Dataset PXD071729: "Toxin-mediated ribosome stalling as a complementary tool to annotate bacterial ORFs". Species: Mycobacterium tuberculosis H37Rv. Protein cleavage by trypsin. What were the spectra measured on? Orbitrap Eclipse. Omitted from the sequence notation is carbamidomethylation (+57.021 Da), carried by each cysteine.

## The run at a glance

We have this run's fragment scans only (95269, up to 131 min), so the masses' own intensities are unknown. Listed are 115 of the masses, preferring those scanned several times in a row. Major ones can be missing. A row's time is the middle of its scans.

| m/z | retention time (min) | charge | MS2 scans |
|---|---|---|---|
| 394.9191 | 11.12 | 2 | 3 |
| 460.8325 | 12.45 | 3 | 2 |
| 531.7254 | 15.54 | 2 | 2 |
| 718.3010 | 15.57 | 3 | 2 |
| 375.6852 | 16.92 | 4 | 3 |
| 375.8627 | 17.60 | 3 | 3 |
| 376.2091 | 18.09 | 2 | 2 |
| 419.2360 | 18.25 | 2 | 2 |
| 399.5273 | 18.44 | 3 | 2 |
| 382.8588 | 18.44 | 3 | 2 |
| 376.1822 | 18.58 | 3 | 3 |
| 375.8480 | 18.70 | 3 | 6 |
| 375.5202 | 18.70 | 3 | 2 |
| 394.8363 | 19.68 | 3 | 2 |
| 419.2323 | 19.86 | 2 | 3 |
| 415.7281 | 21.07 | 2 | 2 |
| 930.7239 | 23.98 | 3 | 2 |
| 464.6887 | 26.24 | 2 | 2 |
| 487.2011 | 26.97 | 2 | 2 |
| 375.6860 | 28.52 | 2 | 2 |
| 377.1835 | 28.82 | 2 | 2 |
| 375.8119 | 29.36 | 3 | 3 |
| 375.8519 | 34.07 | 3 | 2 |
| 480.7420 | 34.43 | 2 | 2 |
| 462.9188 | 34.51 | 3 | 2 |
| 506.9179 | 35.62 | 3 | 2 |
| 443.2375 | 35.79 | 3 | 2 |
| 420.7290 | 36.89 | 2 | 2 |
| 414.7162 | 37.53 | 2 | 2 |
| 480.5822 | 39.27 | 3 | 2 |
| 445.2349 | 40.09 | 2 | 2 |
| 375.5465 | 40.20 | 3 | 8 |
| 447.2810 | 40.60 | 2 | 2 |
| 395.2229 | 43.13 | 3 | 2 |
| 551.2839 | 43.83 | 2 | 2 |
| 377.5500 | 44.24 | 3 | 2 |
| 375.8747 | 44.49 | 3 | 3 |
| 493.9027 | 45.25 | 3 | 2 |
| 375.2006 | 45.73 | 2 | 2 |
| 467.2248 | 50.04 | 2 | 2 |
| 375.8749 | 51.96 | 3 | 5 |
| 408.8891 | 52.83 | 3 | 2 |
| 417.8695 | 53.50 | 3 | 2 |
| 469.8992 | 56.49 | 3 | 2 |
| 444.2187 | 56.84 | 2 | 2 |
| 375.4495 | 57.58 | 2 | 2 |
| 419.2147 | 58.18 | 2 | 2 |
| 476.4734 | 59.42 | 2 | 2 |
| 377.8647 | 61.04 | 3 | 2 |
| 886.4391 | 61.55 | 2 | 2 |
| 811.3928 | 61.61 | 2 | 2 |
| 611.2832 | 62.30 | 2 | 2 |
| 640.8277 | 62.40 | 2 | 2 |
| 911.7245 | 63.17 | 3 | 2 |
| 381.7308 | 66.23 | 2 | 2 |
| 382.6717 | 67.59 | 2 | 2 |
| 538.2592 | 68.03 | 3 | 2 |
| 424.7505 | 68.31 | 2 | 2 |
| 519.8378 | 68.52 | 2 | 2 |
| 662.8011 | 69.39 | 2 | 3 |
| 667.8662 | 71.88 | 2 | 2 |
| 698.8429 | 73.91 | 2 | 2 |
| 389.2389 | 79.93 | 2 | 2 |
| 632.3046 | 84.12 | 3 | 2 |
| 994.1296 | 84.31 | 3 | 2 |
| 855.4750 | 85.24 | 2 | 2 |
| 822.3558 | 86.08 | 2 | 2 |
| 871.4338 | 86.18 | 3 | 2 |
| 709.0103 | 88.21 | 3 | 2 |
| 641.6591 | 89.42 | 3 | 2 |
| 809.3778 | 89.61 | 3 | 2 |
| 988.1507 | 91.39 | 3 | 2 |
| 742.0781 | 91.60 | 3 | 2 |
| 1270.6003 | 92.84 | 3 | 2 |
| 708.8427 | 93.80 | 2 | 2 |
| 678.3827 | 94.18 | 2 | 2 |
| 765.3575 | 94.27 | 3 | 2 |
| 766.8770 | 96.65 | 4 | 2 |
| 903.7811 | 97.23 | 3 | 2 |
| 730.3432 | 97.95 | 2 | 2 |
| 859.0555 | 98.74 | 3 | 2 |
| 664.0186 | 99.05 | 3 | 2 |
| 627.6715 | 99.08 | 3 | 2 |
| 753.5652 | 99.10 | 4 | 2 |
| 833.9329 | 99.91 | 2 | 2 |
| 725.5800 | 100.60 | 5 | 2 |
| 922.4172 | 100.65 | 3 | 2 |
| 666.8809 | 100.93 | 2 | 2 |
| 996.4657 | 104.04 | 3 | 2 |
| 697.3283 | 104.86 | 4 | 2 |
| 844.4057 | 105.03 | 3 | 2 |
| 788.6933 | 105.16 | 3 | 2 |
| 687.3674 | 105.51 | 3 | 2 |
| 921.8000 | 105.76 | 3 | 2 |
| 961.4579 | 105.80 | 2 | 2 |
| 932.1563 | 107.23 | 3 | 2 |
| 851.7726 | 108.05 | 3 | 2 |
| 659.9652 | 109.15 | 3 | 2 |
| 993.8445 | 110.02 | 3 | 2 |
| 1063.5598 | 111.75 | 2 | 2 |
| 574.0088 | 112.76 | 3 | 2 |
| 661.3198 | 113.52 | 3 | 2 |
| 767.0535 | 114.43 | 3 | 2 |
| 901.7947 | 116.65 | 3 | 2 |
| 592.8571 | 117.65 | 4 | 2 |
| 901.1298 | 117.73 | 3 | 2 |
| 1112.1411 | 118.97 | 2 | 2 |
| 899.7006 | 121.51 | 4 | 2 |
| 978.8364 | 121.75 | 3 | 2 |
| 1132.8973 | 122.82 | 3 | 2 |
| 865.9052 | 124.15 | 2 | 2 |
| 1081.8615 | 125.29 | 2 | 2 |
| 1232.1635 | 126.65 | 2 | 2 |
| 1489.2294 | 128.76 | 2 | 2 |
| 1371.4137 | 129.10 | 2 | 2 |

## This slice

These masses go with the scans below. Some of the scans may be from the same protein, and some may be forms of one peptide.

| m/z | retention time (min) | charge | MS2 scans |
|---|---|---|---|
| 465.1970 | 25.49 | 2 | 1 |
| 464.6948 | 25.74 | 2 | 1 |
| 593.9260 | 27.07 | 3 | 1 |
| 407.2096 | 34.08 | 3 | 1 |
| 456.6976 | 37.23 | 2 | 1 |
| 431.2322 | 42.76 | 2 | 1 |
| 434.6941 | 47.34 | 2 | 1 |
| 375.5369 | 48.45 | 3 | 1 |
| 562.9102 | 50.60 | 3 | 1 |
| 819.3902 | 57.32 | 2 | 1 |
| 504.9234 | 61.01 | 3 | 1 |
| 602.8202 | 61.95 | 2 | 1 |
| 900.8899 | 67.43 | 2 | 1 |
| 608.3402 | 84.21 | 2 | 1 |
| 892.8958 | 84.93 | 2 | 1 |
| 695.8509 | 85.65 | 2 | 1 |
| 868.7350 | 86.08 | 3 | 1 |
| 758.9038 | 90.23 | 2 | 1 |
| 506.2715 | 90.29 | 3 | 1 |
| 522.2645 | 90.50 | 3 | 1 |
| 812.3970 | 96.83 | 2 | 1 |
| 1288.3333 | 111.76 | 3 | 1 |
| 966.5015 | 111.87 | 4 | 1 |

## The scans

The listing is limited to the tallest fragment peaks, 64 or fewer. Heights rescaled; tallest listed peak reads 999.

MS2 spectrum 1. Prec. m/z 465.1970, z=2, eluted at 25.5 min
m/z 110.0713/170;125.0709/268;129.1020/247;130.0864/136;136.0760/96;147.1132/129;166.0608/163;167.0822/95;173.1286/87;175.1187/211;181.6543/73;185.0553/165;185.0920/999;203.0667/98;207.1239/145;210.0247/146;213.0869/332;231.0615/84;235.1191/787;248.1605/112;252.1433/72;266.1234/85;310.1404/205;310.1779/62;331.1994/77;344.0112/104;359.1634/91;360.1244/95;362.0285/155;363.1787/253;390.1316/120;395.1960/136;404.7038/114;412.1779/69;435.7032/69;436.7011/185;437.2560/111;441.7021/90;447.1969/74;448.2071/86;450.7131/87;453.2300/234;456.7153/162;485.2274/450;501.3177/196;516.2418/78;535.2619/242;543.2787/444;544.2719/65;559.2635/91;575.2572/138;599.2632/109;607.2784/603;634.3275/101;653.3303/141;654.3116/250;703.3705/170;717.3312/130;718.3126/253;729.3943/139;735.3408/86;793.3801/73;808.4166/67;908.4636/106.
Candidate: DDVNYM[Oxidation]R as its M+1 isotope 40%
Fragment ions: y1 +R at 175.1187, y4 +NYM[Oxidation] at 599.2632, b2 +DD at 231.0615, y4-CH4SO at 535.2619, y5-CH4SO at 634.3275, a2 at 203.0667, Imm-Y at 136.0760

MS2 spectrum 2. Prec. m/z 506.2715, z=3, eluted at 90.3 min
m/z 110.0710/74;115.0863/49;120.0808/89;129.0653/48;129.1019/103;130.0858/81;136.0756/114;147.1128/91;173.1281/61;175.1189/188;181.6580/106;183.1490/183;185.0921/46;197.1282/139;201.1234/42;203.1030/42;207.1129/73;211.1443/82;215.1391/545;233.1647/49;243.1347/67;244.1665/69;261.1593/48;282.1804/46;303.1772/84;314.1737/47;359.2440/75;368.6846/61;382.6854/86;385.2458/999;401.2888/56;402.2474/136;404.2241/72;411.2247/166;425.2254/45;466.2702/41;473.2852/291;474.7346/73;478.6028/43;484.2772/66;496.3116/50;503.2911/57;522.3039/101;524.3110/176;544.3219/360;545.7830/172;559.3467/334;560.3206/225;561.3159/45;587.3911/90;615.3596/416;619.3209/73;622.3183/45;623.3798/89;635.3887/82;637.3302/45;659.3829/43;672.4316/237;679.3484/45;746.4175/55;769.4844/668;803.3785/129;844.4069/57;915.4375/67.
Candidate: TTVSLADDVAAAVQR 99%
Fragment ions: y1 +R at 175.1189, y2 +Q at 303.1772, y3 +V at 402.2474, y4 +A at 473.2852, y5 +A at 544.3219, y6 +A at 615.3596, b2 +TT at 203.1030, b8 at 803.3785, b2-H2O at 185.0921, b5-H2O at 484.2772
Apparently also in the isolation window: EIPLAEIVK (2+, m/z 506.31): y1 at 147.1128, b2 at 243.1347, b5 at 524.3110, y5 at 559.3467, y6 at 672.4316, y7 at 769.4844

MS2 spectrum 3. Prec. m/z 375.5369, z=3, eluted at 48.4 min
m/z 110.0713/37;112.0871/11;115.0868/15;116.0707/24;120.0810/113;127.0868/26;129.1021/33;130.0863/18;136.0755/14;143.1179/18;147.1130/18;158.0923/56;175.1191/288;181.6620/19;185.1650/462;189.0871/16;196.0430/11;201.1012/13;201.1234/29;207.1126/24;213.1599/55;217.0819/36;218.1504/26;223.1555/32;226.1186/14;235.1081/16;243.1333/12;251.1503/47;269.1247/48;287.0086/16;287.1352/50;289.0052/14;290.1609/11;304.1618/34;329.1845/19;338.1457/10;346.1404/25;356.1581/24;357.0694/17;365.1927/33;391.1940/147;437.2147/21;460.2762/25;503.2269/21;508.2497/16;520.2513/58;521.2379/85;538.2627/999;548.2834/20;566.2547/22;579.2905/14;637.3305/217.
Candidate: HLGEEVLEAK 90%
Fragment ions: y1 +K at 147.1130, y2 +A at 218.1504, y4 +LE at 460.2762, b2 +HL at 251.1503, b4 +GE at 437.2147, b5 +E at 566.2547, y1-H2O at 129.1021, y1-NH3 at 130.0863, y2-NH3 at 201.1234, y3-H2O at 329.1845, b3-H2O at 290.1609, a2 at 223.1555, a5 at 538.2627, Imm-H at 110.0713

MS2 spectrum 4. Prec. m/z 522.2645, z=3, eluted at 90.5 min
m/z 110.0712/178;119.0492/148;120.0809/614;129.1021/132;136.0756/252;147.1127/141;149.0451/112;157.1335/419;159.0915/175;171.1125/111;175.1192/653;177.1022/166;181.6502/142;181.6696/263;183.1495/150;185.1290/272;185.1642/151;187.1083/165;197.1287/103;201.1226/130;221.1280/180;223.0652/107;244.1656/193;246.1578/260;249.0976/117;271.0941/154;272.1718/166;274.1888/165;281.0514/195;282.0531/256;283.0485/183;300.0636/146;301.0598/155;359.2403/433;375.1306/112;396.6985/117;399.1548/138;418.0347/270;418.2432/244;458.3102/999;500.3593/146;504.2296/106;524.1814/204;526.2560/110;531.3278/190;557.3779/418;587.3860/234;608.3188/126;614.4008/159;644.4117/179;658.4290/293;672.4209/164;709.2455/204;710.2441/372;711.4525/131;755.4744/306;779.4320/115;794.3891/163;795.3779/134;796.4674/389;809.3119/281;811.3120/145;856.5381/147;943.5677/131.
Candidate: unassigned

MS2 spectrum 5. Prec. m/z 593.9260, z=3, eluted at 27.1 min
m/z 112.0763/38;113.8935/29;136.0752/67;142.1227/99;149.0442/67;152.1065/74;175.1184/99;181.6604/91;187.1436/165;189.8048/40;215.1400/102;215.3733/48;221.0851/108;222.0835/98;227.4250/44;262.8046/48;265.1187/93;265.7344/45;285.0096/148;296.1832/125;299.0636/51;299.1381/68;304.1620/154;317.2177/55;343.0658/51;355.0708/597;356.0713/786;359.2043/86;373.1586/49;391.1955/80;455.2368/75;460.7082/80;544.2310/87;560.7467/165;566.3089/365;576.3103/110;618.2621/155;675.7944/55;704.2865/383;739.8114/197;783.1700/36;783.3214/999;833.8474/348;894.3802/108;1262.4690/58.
Candidate: LTSAGDDAERSDEEER 99%
Fragment ions: y1 +R at 175.1184, y2 +E at 304.1620, y7++ at 460.7082, y9++ +AE at 560.7467, y10++ +D at 618.2621, y12++ +GD at 704.2865, y13++ +A at 739.8114, y14++ +S at 783.3214, y15++ +T at 833.8474, b2 +LT at 215.1400, a2 at 187.1436

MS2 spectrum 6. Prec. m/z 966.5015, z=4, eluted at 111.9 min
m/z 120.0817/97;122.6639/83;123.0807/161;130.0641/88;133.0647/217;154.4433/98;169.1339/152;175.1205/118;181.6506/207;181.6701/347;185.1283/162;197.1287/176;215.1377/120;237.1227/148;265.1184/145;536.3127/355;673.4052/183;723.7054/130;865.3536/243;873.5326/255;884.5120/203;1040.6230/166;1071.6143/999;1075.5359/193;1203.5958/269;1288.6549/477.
Candidate: TYLGVDPVTELVPVYPTCHYLM[Oxidation]GGIPTTVTGQVLR 60%
Fragment ions: y1 +R at 175.1205, y6 at 673.4052, y8 +TV at 873.5326, y10 +PT at 1071.6143, y10++ at 536.3127, y23++ at 1288.6549, b2 +TY at 265.1184, b10 at 1075.5359, a2 at 237.1227, int(PV-CO) at 169.1339, int(PV) at 197.1287

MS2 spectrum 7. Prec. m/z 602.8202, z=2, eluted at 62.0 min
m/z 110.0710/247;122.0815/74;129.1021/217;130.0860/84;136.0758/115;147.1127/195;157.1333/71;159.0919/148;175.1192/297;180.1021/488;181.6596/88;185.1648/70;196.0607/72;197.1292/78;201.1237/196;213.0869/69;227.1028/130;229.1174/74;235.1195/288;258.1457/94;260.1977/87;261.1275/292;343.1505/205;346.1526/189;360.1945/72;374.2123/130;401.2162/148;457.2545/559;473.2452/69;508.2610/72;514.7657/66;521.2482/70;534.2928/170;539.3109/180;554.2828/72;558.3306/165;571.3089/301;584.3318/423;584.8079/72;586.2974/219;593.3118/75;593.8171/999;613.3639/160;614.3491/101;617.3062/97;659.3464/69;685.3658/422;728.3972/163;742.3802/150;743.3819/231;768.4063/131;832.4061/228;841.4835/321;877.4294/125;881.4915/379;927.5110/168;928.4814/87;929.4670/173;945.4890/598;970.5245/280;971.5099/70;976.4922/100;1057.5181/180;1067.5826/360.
Candidate: HPELDVIPER 99%
Fragment ions: y1 +R at 175.1192, y3 +PE at 401.2162, y5 +VI at 613.3639, y6 +D at 728.3972, y7 +L at 841.4835, y8 +E at 970.5245, y9 +P at 1067.5826, y9++ at 534.2928, b2 +HP at 235.1195, b3-H2O at 346.1526, precursor-H2O++ at 593.8171, int(PELDV) at 554.2828, Imm-H at 110.0710
Apparently also in the isolation window: LM[Oxidation]LM[Oxidation]VEPGAGR (2+, m/z 603.31): b2 at 261.1275, b3 at 374.2123, y5 at 457.2545, b4 at 521.2482, y6 at 586.2974, y7 at 685.3658, y8 at 832.4061, y9 at 945.4890

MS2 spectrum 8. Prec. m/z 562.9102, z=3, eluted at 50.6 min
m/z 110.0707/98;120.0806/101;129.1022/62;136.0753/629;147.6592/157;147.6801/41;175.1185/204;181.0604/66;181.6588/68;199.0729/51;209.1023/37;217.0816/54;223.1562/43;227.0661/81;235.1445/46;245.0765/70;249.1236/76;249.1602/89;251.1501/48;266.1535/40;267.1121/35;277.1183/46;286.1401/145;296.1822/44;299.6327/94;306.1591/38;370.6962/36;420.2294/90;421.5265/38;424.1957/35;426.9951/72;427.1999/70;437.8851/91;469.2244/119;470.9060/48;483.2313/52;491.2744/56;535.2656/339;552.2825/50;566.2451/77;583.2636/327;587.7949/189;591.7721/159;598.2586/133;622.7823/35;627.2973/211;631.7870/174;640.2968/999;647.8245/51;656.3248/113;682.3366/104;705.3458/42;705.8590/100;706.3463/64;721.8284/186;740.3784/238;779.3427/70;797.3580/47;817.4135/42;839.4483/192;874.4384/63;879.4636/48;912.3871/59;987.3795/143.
Candidate: EDYPNRDDVNYMR 99%
Fragment ions: y1 +R at 175.1185, y2 +M at 306.1591, y3 +Y at 469.2244, y4 +N at 583.2636, y5 +V at 682.3366, y6 +D at 797.3580, y7 +D at 912.3871, y9++ +NR at 591.7721, y10++ +P at 640.2968, y10+++ at 427.1999, y11++ +Y at 721.8284, y12++ +D at 779.3427, b2 +ED at 245.0765, y4-NH3 at 566.2451, y10-NH3++ at 631.7870, b2-H2O at 227.0661, b8-H2O at 987.3795, a2 at 217.0816, int(PNRD) at 483.2313, int(PNRDD) at 598.2586, Imm-Y at 136.0753

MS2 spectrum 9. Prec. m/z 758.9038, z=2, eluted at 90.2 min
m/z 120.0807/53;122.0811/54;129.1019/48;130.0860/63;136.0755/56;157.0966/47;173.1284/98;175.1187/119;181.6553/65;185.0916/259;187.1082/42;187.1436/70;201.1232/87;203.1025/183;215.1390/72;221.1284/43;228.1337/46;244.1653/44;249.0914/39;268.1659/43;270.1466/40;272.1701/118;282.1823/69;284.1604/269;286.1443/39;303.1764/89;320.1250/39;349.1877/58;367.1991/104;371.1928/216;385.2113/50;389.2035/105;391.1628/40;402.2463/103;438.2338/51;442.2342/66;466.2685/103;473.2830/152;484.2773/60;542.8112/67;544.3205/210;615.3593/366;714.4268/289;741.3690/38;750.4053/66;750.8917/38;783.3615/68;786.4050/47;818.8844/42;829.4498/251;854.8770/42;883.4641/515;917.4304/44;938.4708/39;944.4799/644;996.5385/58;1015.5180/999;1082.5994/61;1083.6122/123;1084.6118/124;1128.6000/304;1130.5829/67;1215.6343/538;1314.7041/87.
Same neutral mass as scan 2, at another charge and at about the same time. Shared peaks include that scan's b2, y1, y2, y3, y4, y5 and y6.
Candidate: TTVSLADDVAAAVQR 99%
Fragment ions: y1 +R at 175.1187, y2 +Q at 303.1764, y3 +V at 402.2463, y4 +A at 473.2830, y5 +A at 544.3205, y6 +A at 615.3593, y7 +V at 714.4268, y8 +D at 829.4498, y9 +D at 944.4799, y10 +A at 1015.5180, y11 +L at 1128.6000, y12 +S at 1215.6343, y13 +V at 1314.7041, b2 +TT at 203.1025, b4 +VS at 389.2035, b2-H2O at 185.0916, b3-H2O at 284.1604, b4-H2O at 371.1928, b5-H2O at 484.2773, int(TV-CO) at 173.1284, int(VS) at 187.1082, int(TV) at 201.1232, int(VQ) at 228.1337

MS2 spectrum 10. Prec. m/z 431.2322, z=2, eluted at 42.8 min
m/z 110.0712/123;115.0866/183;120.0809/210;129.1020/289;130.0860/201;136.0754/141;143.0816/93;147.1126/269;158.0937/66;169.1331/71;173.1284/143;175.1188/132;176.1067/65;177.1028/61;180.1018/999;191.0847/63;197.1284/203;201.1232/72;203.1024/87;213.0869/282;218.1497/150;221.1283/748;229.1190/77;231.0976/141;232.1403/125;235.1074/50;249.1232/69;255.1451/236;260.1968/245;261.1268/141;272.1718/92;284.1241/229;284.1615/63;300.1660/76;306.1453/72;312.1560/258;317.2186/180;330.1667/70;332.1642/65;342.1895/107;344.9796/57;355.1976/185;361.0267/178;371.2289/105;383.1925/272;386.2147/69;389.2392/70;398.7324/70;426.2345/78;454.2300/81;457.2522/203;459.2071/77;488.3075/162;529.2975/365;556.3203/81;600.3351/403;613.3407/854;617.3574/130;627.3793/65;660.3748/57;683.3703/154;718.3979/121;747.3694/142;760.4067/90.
Candidate: TFGVANPR 99%
Fragment ions: y1 +R at 175.1188, y2 +P at 272.1718, y3 +N at 386.2147, y4 +A at 457.2522, y5 +V at 556.3203, y6 +G at 613.3407, y7 +F at 760.4067, b2 +TF at 249.1232, b3 +G at 306.1453, y1-NH3 at 158.0937, y2-NH3 at 255.1451, a2 at 221.1283, Imm-F at 120.0809
Apparently also in the isolation window: LM[Oxidation]APDVAK (2+, m/z 430.73): y1 at 147.1126, y2 at 218.1497, b2 at 261.1268, y3 at 317.2186, b3 at 332.1642, y5 at 529.2975, y6 at 600.3351, y7 at 747.3694

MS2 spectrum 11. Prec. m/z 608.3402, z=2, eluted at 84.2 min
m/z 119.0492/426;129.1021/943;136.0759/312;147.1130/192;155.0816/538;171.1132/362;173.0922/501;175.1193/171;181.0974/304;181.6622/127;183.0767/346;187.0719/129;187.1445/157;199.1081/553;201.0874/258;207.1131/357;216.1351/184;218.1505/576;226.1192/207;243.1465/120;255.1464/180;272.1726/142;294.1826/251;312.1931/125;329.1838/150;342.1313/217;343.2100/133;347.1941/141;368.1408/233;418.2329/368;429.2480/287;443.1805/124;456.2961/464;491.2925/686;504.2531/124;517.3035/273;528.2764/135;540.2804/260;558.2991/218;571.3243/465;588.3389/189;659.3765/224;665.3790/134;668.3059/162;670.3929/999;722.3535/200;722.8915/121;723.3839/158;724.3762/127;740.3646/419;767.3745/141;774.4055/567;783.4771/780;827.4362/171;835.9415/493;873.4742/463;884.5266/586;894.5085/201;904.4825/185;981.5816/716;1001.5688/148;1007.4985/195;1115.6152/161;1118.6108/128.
Candidate: YAPTIVDLAPR 99%
Fragment ions: y1 +R at 175.1193, y2 +P at 272.1726, y3 +A at 343.2100, y4 +L at 456.2961, y5 +D at 571.3243, y6 +V at 670.3929, y7 +I at 783.4771, y8 +T at 884.5266, y9 +P at 981.5816, y9++ at 491.2925, b8 at 873.4742, y2-NH3 at 255.1464, a2 at 207.1131, int(PTI-H2O) at 294.1826, int(PTI) at 312.1931, Imm-Y at 136.0759
Apparently also in the isolation window: EAEGGSKVPEDTLNKVDAAVAEAK (4+, m/z 607.81): y1 at 147.1130, b2 at 201.0874, y2 at 218.1505, y3 at 347.1941, y4 at 418.2329, y5 at 517.3035, y6 at 588.3389, y7 at 659.3765, y8 at 774.4055, y10 at 1001.5688, y11 at 1115.6152

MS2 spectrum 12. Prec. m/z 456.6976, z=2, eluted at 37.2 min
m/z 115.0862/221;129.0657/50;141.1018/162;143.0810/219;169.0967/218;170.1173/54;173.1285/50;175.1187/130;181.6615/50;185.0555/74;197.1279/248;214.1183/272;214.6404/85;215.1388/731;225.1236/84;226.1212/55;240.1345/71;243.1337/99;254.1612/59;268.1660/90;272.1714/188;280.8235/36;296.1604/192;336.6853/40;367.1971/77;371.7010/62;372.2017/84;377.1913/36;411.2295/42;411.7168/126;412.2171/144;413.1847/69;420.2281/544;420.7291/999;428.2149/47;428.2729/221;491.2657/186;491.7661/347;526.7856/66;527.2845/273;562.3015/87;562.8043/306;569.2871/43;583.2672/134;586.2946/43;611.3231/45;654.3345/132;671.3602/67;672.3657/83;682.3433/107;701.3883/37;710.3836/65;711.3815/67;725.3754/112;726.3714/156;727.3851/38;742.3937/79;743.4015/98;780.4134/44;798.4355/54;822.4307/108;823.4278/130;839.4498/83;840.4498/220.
Against scan 8, this peptide measures about 774.33 Da lighter. Recurring here: that scan's y1, y4 and y5.
Candidate: DDVNYMR 90%
Fragment ions: y1 +R at 175.1187, y4 +NYM at 583.2672, y5 +V at 682.3433
Apparently also in the isolation window: ELAAAAPAGADRPR (3+, m/z 455.91): b2 at 243.1337, y2 at 272.1714, y3 at 428.2729, b6 at 527.2845, y6 at 671.3602, y7 at 742.3937, b10 at 823.4278, y8 at 839.4498

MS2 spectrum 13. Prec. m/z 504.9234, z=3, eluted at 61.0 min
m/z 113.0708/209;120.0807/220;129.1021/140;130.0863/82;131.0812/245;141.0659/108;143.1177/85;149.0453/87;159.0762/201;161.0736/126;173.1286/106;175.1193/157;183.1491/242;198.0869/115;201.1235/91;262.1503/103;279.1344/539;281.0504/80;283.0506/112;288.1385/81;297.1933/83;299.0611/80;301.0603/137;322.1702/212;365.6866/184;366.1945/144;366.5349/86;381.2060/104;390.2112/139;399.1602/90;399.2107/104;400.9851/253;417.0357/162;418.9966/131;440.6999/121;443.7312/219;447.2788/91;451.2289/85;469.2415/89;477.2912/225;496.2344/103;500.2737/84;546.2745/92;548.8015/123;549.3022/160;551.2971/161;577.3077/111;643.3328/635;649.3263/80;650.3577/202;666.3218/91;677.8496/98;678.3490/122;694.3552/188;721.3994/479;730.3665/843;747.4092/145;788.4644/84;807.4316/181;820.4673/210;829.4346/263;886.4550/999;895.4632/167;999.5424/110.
Candidate: GTGSGGPIGVSPFHSR 99%
Fragment ions: y1 +R at 175.1193, y2 +S at 262.1503, y3 +H at 399.2107, y4 +F at 546.2745, y5 +P at 643.3328, y5++ at 322.1702, y6 +S at 730.3665, y6++ at 365.6866, y7 +V at 829.4346, y8 +G at 886.4550, y8++ at 443.7312, y9 +I at 999.5424, y9++ at 500.2737, y10++ +P at 548.8015, y11++ +G at 577.3077, y14++ +GSG at 677.8496, b2 +GT at 159.0762, b2-H2O at 141.0659, b3-H2O at 198.0869, b6-H2O at 399.1602, b9-H2O at 666.3218, a2 at 131.0812, Imm-F at 120.0807, y10++ isotope at 549.3022, y14++ isotope at 678.3490
Apparently also in the isolation window: GMVAVNYVR (2+, m/z 504.77): b3 at 288.1385, y4 at 551.2971, y6 at 721.3994, y7 at 820.4673

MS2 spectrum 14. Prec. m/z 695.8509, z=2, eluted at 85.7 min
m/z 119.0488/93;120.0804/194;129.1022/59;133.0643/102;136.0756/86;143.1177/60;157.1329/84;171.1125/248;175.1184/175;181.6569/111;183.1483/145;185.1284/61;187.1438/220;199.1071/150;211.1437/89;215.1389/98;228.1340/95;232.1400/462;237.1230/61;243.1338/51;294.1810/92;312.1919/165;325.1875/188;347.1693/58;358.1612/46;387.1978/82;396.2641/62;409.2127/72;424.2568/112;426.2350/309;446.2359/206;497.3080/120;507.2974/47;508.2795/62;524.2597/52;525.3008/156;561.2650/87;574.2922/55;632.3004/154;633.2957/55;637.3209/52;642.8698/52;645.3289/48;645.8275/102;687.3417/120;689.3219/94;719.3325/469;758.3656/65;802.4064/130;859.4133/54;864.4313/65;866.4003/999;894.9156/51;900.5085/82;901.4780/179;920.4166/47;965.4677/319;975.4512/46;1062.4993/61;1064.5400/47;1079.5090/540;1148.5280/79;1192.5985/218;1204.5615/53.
Candidate: TPLNVFSADVDGR 99%
Fragment ions: y1 +R at 175.1184, y2 +G at 232.1400, y3 +D at 347.1693, y4 +V at 446.2359, y5 +D at 561.2650, y6 +A at 632.3004, y7 +S at 719.3325, y8 +F at 866.4003, y9 +V at 965.4677, y10 +N at 1079.5090, y11 +L at 1192.5985, y12++ +P at 645.3289, b2 +TP at 199.1071, b3 +L at 312.1919, b4 +N at 426.2350, b5 +V at 525.3008, b3-H2O at 294.1810, b4-NH3 at 409.2127, b5-H2O at 507.2974, b5-NH3 at 508.2795, a2 at 171.1125, a5 at 497.3080, precursor-NH3++ at 687.3417, int(PL-CO) at 183.1483, int(PL) at 211.1437, int(LN) at 228.1340, int(PLN) at 325.1875, int(PLNV) at 424.2568, Imm-F at 120.0804

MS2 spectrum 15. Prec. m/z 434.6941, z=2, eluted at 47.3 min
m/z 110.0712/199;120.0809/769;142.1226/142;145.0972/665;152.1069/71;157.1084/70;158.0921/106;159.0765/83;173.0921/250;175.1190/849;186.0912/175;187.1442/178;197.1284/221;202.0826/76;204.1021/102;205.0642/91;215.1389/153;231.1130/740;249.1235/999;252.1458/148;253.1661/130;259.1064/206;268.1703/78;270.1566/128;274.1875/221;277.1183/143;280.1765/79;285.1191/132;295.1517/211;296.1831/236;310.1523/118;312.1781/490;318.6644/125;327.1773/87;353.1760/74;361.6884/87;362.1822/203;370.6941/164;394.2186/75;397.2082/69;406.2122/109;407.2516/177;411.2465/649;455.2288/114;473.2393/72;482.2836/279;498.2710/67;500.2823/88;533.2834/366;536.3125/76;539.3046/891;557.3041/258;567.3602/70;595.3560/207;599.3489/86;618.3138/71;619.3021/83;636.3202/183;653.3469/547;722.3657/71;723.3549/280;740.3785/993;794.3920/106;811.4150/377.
Candidate: M[Oxidation]GMPFNR 85%; or MGM[Oxidation]PFNR 5%
Fragment ions under the best match: y1 +R at 175.1190, y4 +PFN at 533.2834, b2 +M[Oxidation]G at 205.0642, y1-H2O at 157.1084, y1-NH3 at 158.0921, Imm-F at 120.0809
Apparently also in the isolation window: EFLTASNGAVHR (3+, m/z 434.56): b2 at 277.1183, y2 at 312.1781, y3 at 411.2465, y4 at 482.2836, y5 at 539.3046, y6 at 653.3469, y7 at 740.3785, y8 at 811.4150

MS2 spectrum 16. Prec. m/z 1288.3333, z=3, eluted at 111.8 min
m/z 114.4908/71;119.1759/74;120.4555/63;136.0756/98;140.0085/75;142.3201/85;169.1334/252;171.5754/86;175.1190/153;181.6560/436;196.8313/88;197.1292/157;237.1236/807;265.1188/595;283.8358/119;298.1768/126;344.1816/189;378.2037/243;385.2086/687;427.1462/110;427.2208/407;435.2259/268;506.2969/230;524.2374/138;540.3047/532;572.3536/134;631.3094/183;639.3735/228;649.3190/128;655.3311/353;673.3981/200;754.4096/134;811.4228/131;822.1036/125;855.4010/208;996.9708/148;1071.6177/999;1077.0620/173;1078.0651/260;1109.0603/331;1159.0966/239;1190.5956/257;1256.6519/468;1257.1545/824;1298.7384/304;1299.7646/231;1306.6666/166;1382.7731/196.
Candidate: TYLGVDPVTELVPVYPTCHYLM[Oxidation]GGIPTTVTGQVLR 90%
Fragment ions: y1 +R at 175.1190, y5 at 572.3536, y6 +T at 673.3981, y10 at 1071.6177, y13 +GGI at 1298.7384, y20++ at 1109.0603, y21++ +Y at 1190.5956, b2 +TY at 265.1188, b3 +L at 378.2037, b4 +G at 435.2259, b6 +VD at 649.3190, y20-CH4SO++ at 1077.0620, b6-H2O at 631.3094, a2 at 237.1236, int(PVT) at 298.1768, int(TEL) at 344.1816, int(LGVD) at 385.2086, int(PVTE) at 427.2208, int(PVTEL) at 540.3047, int(PVTELV) at 639.3735, Imm-Y at 136.0756

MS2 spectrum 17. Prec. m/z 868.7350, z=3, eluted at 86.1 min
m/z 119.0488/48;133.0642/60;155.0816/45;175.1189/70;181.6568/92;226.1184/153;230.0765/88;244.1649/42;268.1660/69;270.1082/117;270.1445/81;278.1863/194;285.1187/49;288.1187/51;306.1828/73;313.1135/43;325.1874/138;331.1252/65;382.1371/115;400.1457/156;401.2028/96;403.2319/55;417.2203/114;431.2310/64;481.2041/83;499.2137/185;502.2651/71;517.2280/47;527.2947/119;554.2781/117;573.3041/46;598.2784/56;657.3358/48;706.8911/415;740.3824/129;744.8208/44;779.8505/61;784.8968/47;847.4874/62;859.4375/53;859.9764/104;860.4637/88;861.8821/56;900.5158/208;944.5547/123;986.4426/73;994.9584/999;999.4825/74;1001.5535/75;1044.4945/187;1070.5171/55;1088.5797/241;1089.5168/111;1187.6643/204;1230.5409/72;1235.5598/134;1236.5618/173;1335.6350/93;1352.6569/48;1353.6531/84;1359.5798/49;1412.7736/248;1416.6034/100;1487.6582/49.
Candidate: DNTSVVPGLYAAGECACVSVHGANR 99%
Fragment ions: y1 +R at 175.1189, y4 +GAN at 417.2203, y5 +H at 554.2781, y7 +SV at 740.3824, y9 +CV at 999.4825, y10 +A at 1070.5171, y11 +C at 1230.5409, y12 +E at 1359.5798, y13 +G at 1416.6034, y14 +A at 1487.6582, y15++ +A at 779.8505, y19++ at 994.9584, y20++ +V at 1044.4945, b2 +DN at 230.0765, b3 +T at 331.1252, b5 +SV at 517.2280, y19-NH3++ at 986.4426, y24-NH3++ at 1236.5618, b3-H2O at 313.1135, b4-H2O at 400.1457, b5-H2O at 499.2137, b6-H2O at 598.2784, int(PG) at 155.0816, int(PGL) at 268.1660, int(PGLY) at 431.2310, int(PGLYA) at 502.2651, int(PGLYAA) at 573.3041

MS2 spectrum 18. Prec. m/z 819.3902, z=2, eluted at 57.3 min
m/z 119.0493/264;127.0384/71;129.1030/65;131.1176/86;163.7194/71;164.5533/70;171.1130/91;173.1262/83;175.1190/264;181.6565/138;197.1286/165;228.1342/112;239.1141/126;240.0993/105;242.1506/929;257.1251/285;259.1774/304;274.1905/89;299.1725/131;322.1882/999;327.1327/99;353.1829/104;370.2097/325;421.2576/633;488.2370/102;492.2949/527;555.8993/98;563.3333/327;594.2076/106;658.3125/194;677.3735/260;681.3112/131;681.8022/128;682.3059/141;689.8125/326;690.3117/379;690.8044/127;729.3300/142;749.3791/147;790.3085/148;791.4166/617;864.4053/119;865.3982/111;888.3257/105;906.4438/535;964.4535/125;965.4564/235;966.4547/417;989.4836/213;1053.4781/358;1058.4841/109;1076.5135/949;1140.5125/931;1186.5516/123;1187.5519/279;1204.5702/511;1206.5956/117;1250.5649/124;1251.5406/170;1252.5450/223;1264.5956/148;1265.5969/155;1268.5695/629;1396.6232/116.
Candidate: GALQQSM[Oxidation]DNNAAVFR 99%
Fragment ions: y1 +R at 175.1190, y2 +F at 322.1882, y3 +V at 421.2576, y4 +A at 492.2949, y5 +A at 563.3333, y6 +N at 677.3735, y7 +N at 791.4166, y8 +D at 906.4438, y9 +M[Oxidation] at 1053.4781, y10 +S at 1140.5125, y11 +Q at 1268.5695, y12 +Q at 1396.6232, b3 +GAL at 242.1506, b4 +Q at 370.2097, y9-CH4SO at 989.4836, y10-CH4SO at 1076.5135, y11-CH4SO at 1204.5702, y11-H2O at 1250.5649, y11-NH3 at 1251.5406, y12-H2O++ at 689.8125, y12-NH3++ at 690.3117, b4-NH3 at 353.1829, int(AV) at 171.1130, int(QQ) at 257.1251, y11-NH3 isotope at 1252.5450

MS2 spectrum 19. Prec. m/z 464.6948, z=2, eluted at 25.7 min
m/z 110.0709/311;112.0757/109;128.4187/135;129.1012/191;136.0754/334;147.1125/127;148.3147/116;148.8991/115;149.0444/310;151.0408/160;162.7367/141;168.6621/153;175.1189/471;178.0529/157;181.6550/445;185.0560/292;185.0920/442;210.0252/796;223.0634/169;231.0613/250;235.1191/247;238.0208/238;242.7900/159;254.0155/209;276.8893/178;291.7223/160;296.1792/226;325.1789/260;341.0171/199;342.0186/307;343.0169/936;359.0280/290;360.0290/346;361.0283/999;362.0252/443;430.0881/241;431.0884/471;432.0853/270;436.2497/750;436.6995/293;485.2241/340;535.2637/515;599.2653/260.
Candidate: DDVNYM[Oxidation]R 90%
Fragment ions: y1 +R at 175.1189, y3 +YM[Oxidation] at 485.2241, y4 +N at 599.2653, b2 +DD at 231.0613, y4-CH4SO at 535.2637, Imm-Y at 136.0754

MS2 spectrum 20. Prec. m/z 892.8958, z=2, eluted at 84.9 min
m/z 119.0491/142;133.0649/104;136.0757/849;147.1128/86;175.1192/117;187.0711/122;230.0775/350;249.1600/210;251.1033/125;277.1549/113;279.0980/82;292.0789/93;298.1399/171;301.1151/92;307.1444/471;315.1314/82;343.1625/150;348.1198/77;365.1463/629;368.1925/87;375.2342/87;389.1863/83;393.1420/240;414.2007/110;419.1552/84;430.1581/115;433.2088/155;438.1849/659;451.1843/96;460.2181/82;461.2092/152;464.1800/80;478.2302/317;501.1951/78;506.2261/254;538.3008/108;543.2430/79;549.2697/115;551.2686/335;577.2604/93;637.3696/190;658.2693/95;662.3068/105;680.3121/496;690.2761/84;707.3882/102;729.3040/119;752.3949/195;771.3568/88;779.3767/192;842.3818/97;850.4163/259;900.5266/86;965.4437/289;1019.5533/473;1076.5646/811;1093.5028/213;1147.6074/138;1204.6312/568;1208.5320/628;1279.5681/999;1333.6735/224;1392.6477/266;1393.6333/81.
Candidate: GGDYLADQDAVEIMCK 99%
Fragment ions: y1 +K at 147.1128, y2 +C at 307.1444, y3 +M at 438.1849, y4 +I at 551.2686, y5 +E at 680.3121, y6 +V at 779.3767, y7 +A at 850.4163, y8 +D at 965.4437, y9 +Q at 1093.5028, y10 +D at 1208.5320, y11 +A at 1279.5681, y12 +L at 1392.6477, b3 +GGD at 230.0775, b4 +Y at 393.1420, b5 +L at 506.2261, b6 +A at 577.2604, y5-H2O at 662.3068, a4 at 365.1463, a5 at 478.2302, a6 at 549.2697, int(YL-CO) at 249.1600, int(DY-CO) at 251.1033, int(YL) at 277.1549, int(DY) at 279.0980, int(MC) at 292.0789, int(ADQ) at 315.1314, int(QDAV) at 414.2007, int(ADQD) at 430.1581, Imm-Y at 136.0757
Apparently also in the isolation window: GEYTEGAGPGIDVYSLR (2+, m/z 892.43): y1 at 175.1192, b2 at 187.0711, y3 at 375.2342, b4 at 451.1843, y4 at 538.3008, y5 at 637.3696, y6 at 752.3949, y9 at 1019.5533, y11 at 1147.6074, y12 at 1204.6312, y13 at 1333.6735

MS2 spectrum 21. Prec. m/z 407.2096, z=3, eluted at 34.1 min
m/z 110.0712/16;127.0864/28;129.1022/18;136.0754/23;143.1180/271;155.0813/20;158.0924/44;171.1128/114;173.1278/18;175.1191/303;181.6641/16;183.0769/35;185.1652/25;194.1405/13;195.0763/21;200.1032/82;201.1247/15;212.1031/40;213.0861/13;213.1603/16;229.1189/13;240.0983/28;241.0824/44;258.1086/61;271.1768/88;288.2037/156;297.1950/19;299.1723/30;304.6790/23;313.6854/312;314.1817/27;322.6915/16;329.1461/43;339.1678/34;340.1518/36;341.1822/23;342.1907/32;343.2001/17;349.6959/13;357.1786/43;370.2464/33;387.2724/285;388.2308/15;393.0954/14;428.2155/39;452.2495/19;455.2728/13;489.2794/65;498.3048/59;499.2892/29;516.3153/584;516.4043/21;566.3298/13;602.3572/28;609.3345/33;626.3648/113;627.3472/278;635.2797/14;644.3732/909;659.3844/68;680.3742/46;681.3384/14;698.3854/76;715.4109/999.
Candidate: no reliable match
Several fragments fit a peptide of similar m/z: VAQEVIR (2+, m/z 407.74): b2 at 171.1128, y1 at 175.1191, y2 at 288.2037, b3 at 299.1723, y3 at 387.2724, b4 at 428.2155, y4 at 516.3153, y5 at 644.3732, y6 at 715.4109

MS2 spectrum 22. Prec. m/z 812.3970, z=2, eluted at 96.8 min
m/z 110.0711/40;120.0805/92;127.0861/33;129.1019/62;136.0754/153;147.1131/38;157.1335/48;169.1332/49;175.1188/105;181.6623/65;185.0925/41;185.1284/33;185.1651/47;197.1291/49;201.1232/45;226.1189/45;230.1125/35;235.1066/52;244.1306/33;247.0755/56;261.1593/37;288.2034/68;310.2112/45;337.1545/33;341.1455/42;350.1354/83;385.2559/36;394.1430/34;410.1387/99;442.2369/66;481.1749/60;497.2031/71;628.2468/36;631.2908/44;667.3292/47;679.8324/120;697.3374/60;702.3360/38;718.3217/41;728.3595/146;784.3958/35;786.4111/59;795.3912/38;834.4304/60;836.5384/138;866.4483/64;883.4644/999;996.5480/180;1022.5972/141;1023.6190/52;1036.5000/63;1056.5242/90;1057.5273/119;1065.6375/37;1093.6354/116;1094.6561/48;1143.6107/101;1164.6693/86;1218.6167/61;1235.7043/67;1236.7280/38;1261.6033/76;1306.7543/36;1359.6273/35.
Candidate: MDYAFLPPEINSAR 99%
Fragment ions: y1 +R at 175.1188, y7 at 786.4111, y8 +P at 883.4644, y8++ at 442.2369, y9 +L at 996.5480, y10 +F at 1143.6107, b2 +MD at 247.0755, b3 +Y at 410.1387, b4 +A at 481.1749, b5 +F at 628.2468, int(YA) at 235.1066, int(FL) at 261.1593, int(DYA) at 350.1354, int(DYAF) at 497.2031, Imm-F at 120.0805, Imm-Y at 136.0754

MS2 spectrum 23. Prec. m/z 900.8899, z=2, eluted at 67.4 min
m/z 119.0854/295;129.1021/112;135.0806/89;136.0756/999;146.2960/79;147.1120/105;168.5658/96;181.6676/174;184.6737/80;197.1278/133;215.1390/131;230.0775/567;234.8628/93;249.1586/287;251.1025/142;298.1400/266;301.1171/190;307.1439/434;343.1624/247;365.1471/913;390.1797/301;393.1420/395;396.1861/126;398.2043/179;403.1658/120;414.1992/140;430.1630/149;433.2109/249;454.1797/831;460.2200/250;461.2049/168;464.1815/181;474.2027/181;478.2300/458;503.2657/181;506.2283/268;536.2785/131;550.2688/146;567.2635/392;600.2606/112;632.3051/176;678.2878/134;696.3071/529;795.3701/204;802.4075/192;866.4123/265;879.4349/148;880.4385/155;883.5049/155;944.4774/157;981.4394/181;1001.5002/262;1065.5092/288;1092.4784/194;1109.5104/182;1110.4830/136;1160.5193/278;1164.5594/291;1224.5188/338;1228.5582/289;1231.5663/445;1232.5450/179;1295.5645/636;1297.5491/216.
Against scan 20, this peptide measures about 15.99 Da heavier. The peaks in common include that scan's b3, b4, b5, y1 and y2. Shifted by that mass: that scan's y3 to 454.1797, y4 to 567.2635, y5 to 696.3071, y6 to 795.3701, y7 to 866.4123.
Candidate: GGDYLADQDAVEIM[Oxidation]CK 99%
Fragment ions: y1 +K at 147.1120, y2 +C at 307.1439, y3 +M[Oxidation] at 454.1797, y4 +I at 567.2635, y5 +E at 696.3071, y6 +V at 795.3701, y7 +A at 866.4123, y8 +D at 981.4394, y10 +DQ at 1224.5188, y11 +A at 1295.5645, b3 +GGD at 230.0775, b4 +Y at 393.1420, b5 +L at 506.2283, y1-H2O at 129.1021, y3-CH4SO at 390.1797, y4-CH4SO at 503.2657, y5-CH4SO at 632.3051, y9-NH3 at 1092.4784, y10-CH4SO at 1160.5193, y11-CH4SO at 1231.5663, a4 at 365.1471, a5 at 478.2300, int(QDAV) at 414.1992, Imm-Y at 136.0756

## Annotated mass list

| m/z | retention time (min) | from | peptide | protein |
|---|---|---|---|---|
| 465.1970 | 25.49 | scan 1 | DDVNYM[Oxidation]R as its M+1 isotope (only a guess) | sdhA, if the peptide is right |
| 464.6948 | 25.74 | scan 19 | DDVNYM[Oxidation]R | sdhA |
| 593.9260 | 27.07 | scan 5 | LTSAGDDAERSDEEER | DUF3000 domain-containing protein (A0AAQ2U510) |
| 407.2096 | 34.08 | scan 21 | not assigned | - |
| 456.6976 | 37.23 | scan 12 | DDVNYMR | sdhA |
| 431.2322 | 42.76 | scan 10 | TFGVANPR | Conserved protein (O06389) |
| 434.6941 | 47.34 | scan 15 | M[Oxidation]GMPFNR (site uncertain) | sdhA |
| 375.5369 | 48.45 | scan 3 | HLGEEVLEAK | sdhA |
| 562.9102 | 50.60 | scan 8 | EDYPNRDDVNYMR | sdhA |
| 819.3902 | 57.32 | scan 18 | GALQQSM[Oxidation]DNNAAVFR | sdhA |
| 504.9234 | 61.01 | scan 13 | GTGSGGPIGVSPFHSR | Peptidase (P96230) |
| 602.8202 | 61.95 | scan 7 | HPELDVIPER | DUF3000 domain-containing protein (A0AAQ2U510) |
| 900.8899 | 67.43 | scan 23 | GGDYLADQDAVEIM[Oxidation]CK | sdhA |
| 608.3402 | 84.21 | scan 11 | YAPTIVDLAPR | sdhA |
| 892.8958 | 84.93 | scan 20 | GGDYLADQDAVEIMCK | sdhA |
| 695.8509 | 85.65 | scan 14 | TPLNVFSADVDGR | Conserved protein (O06389) |
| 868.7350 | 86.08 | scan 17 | DNTSVVPGLYAAGECACVSVHGANR | sdhA |
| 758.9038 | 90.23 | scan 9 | TTVSLADDVAAAVQR | Ribbon-helix-helix protein CopG domain-containing protein (O06243) |
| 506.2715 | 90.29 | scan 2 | TTVSLADDVAAAVQR | Ribbon-helix-helix protein CopG domain-containing protein (O06243) |
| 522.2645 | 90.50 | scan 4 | not assigned | - |
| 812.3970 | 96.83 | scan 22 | MDYAFLPPEINSAR | PPE50 |
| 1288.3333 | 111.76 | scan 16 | TYLGVDPVTELVPVYPTCHYLM[Oxidation]GGIPTTVTGQVLR | sdhA |
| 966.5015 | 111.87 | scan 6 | TYLGVDPVTELVPVYPTCHYLM[Oxidation]GGIPTTVTGQVLR (uncertain) | sdhA, if the peptide is right |

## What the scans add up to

- Scans 3, 8, 11, 12, 15, 16, 17, 18, 19, 20 and 23: 9 peptides of Succinate dehydrogenase flavoprotein subunit (sdhA, O53370). These scans cover residues 73-88, 100-106, 277-287, 317-326, 336-395, 456-470 and 538-550 of its 590 residues. Scans 1 and 6 may belong here too.
- Scans 5 and 7: 2 peptides of DUF3000 domain-containing protein (DKC2_2820, A0AAQ2U510). These scans cover residues 18-33 and 134-143 of its 278 residues.
- Scans 10 and 14: 2 peptides of Conserved protein (Rv0523c, O06389). These scans cover residues 45-57 and 90-97 of its 131 residues.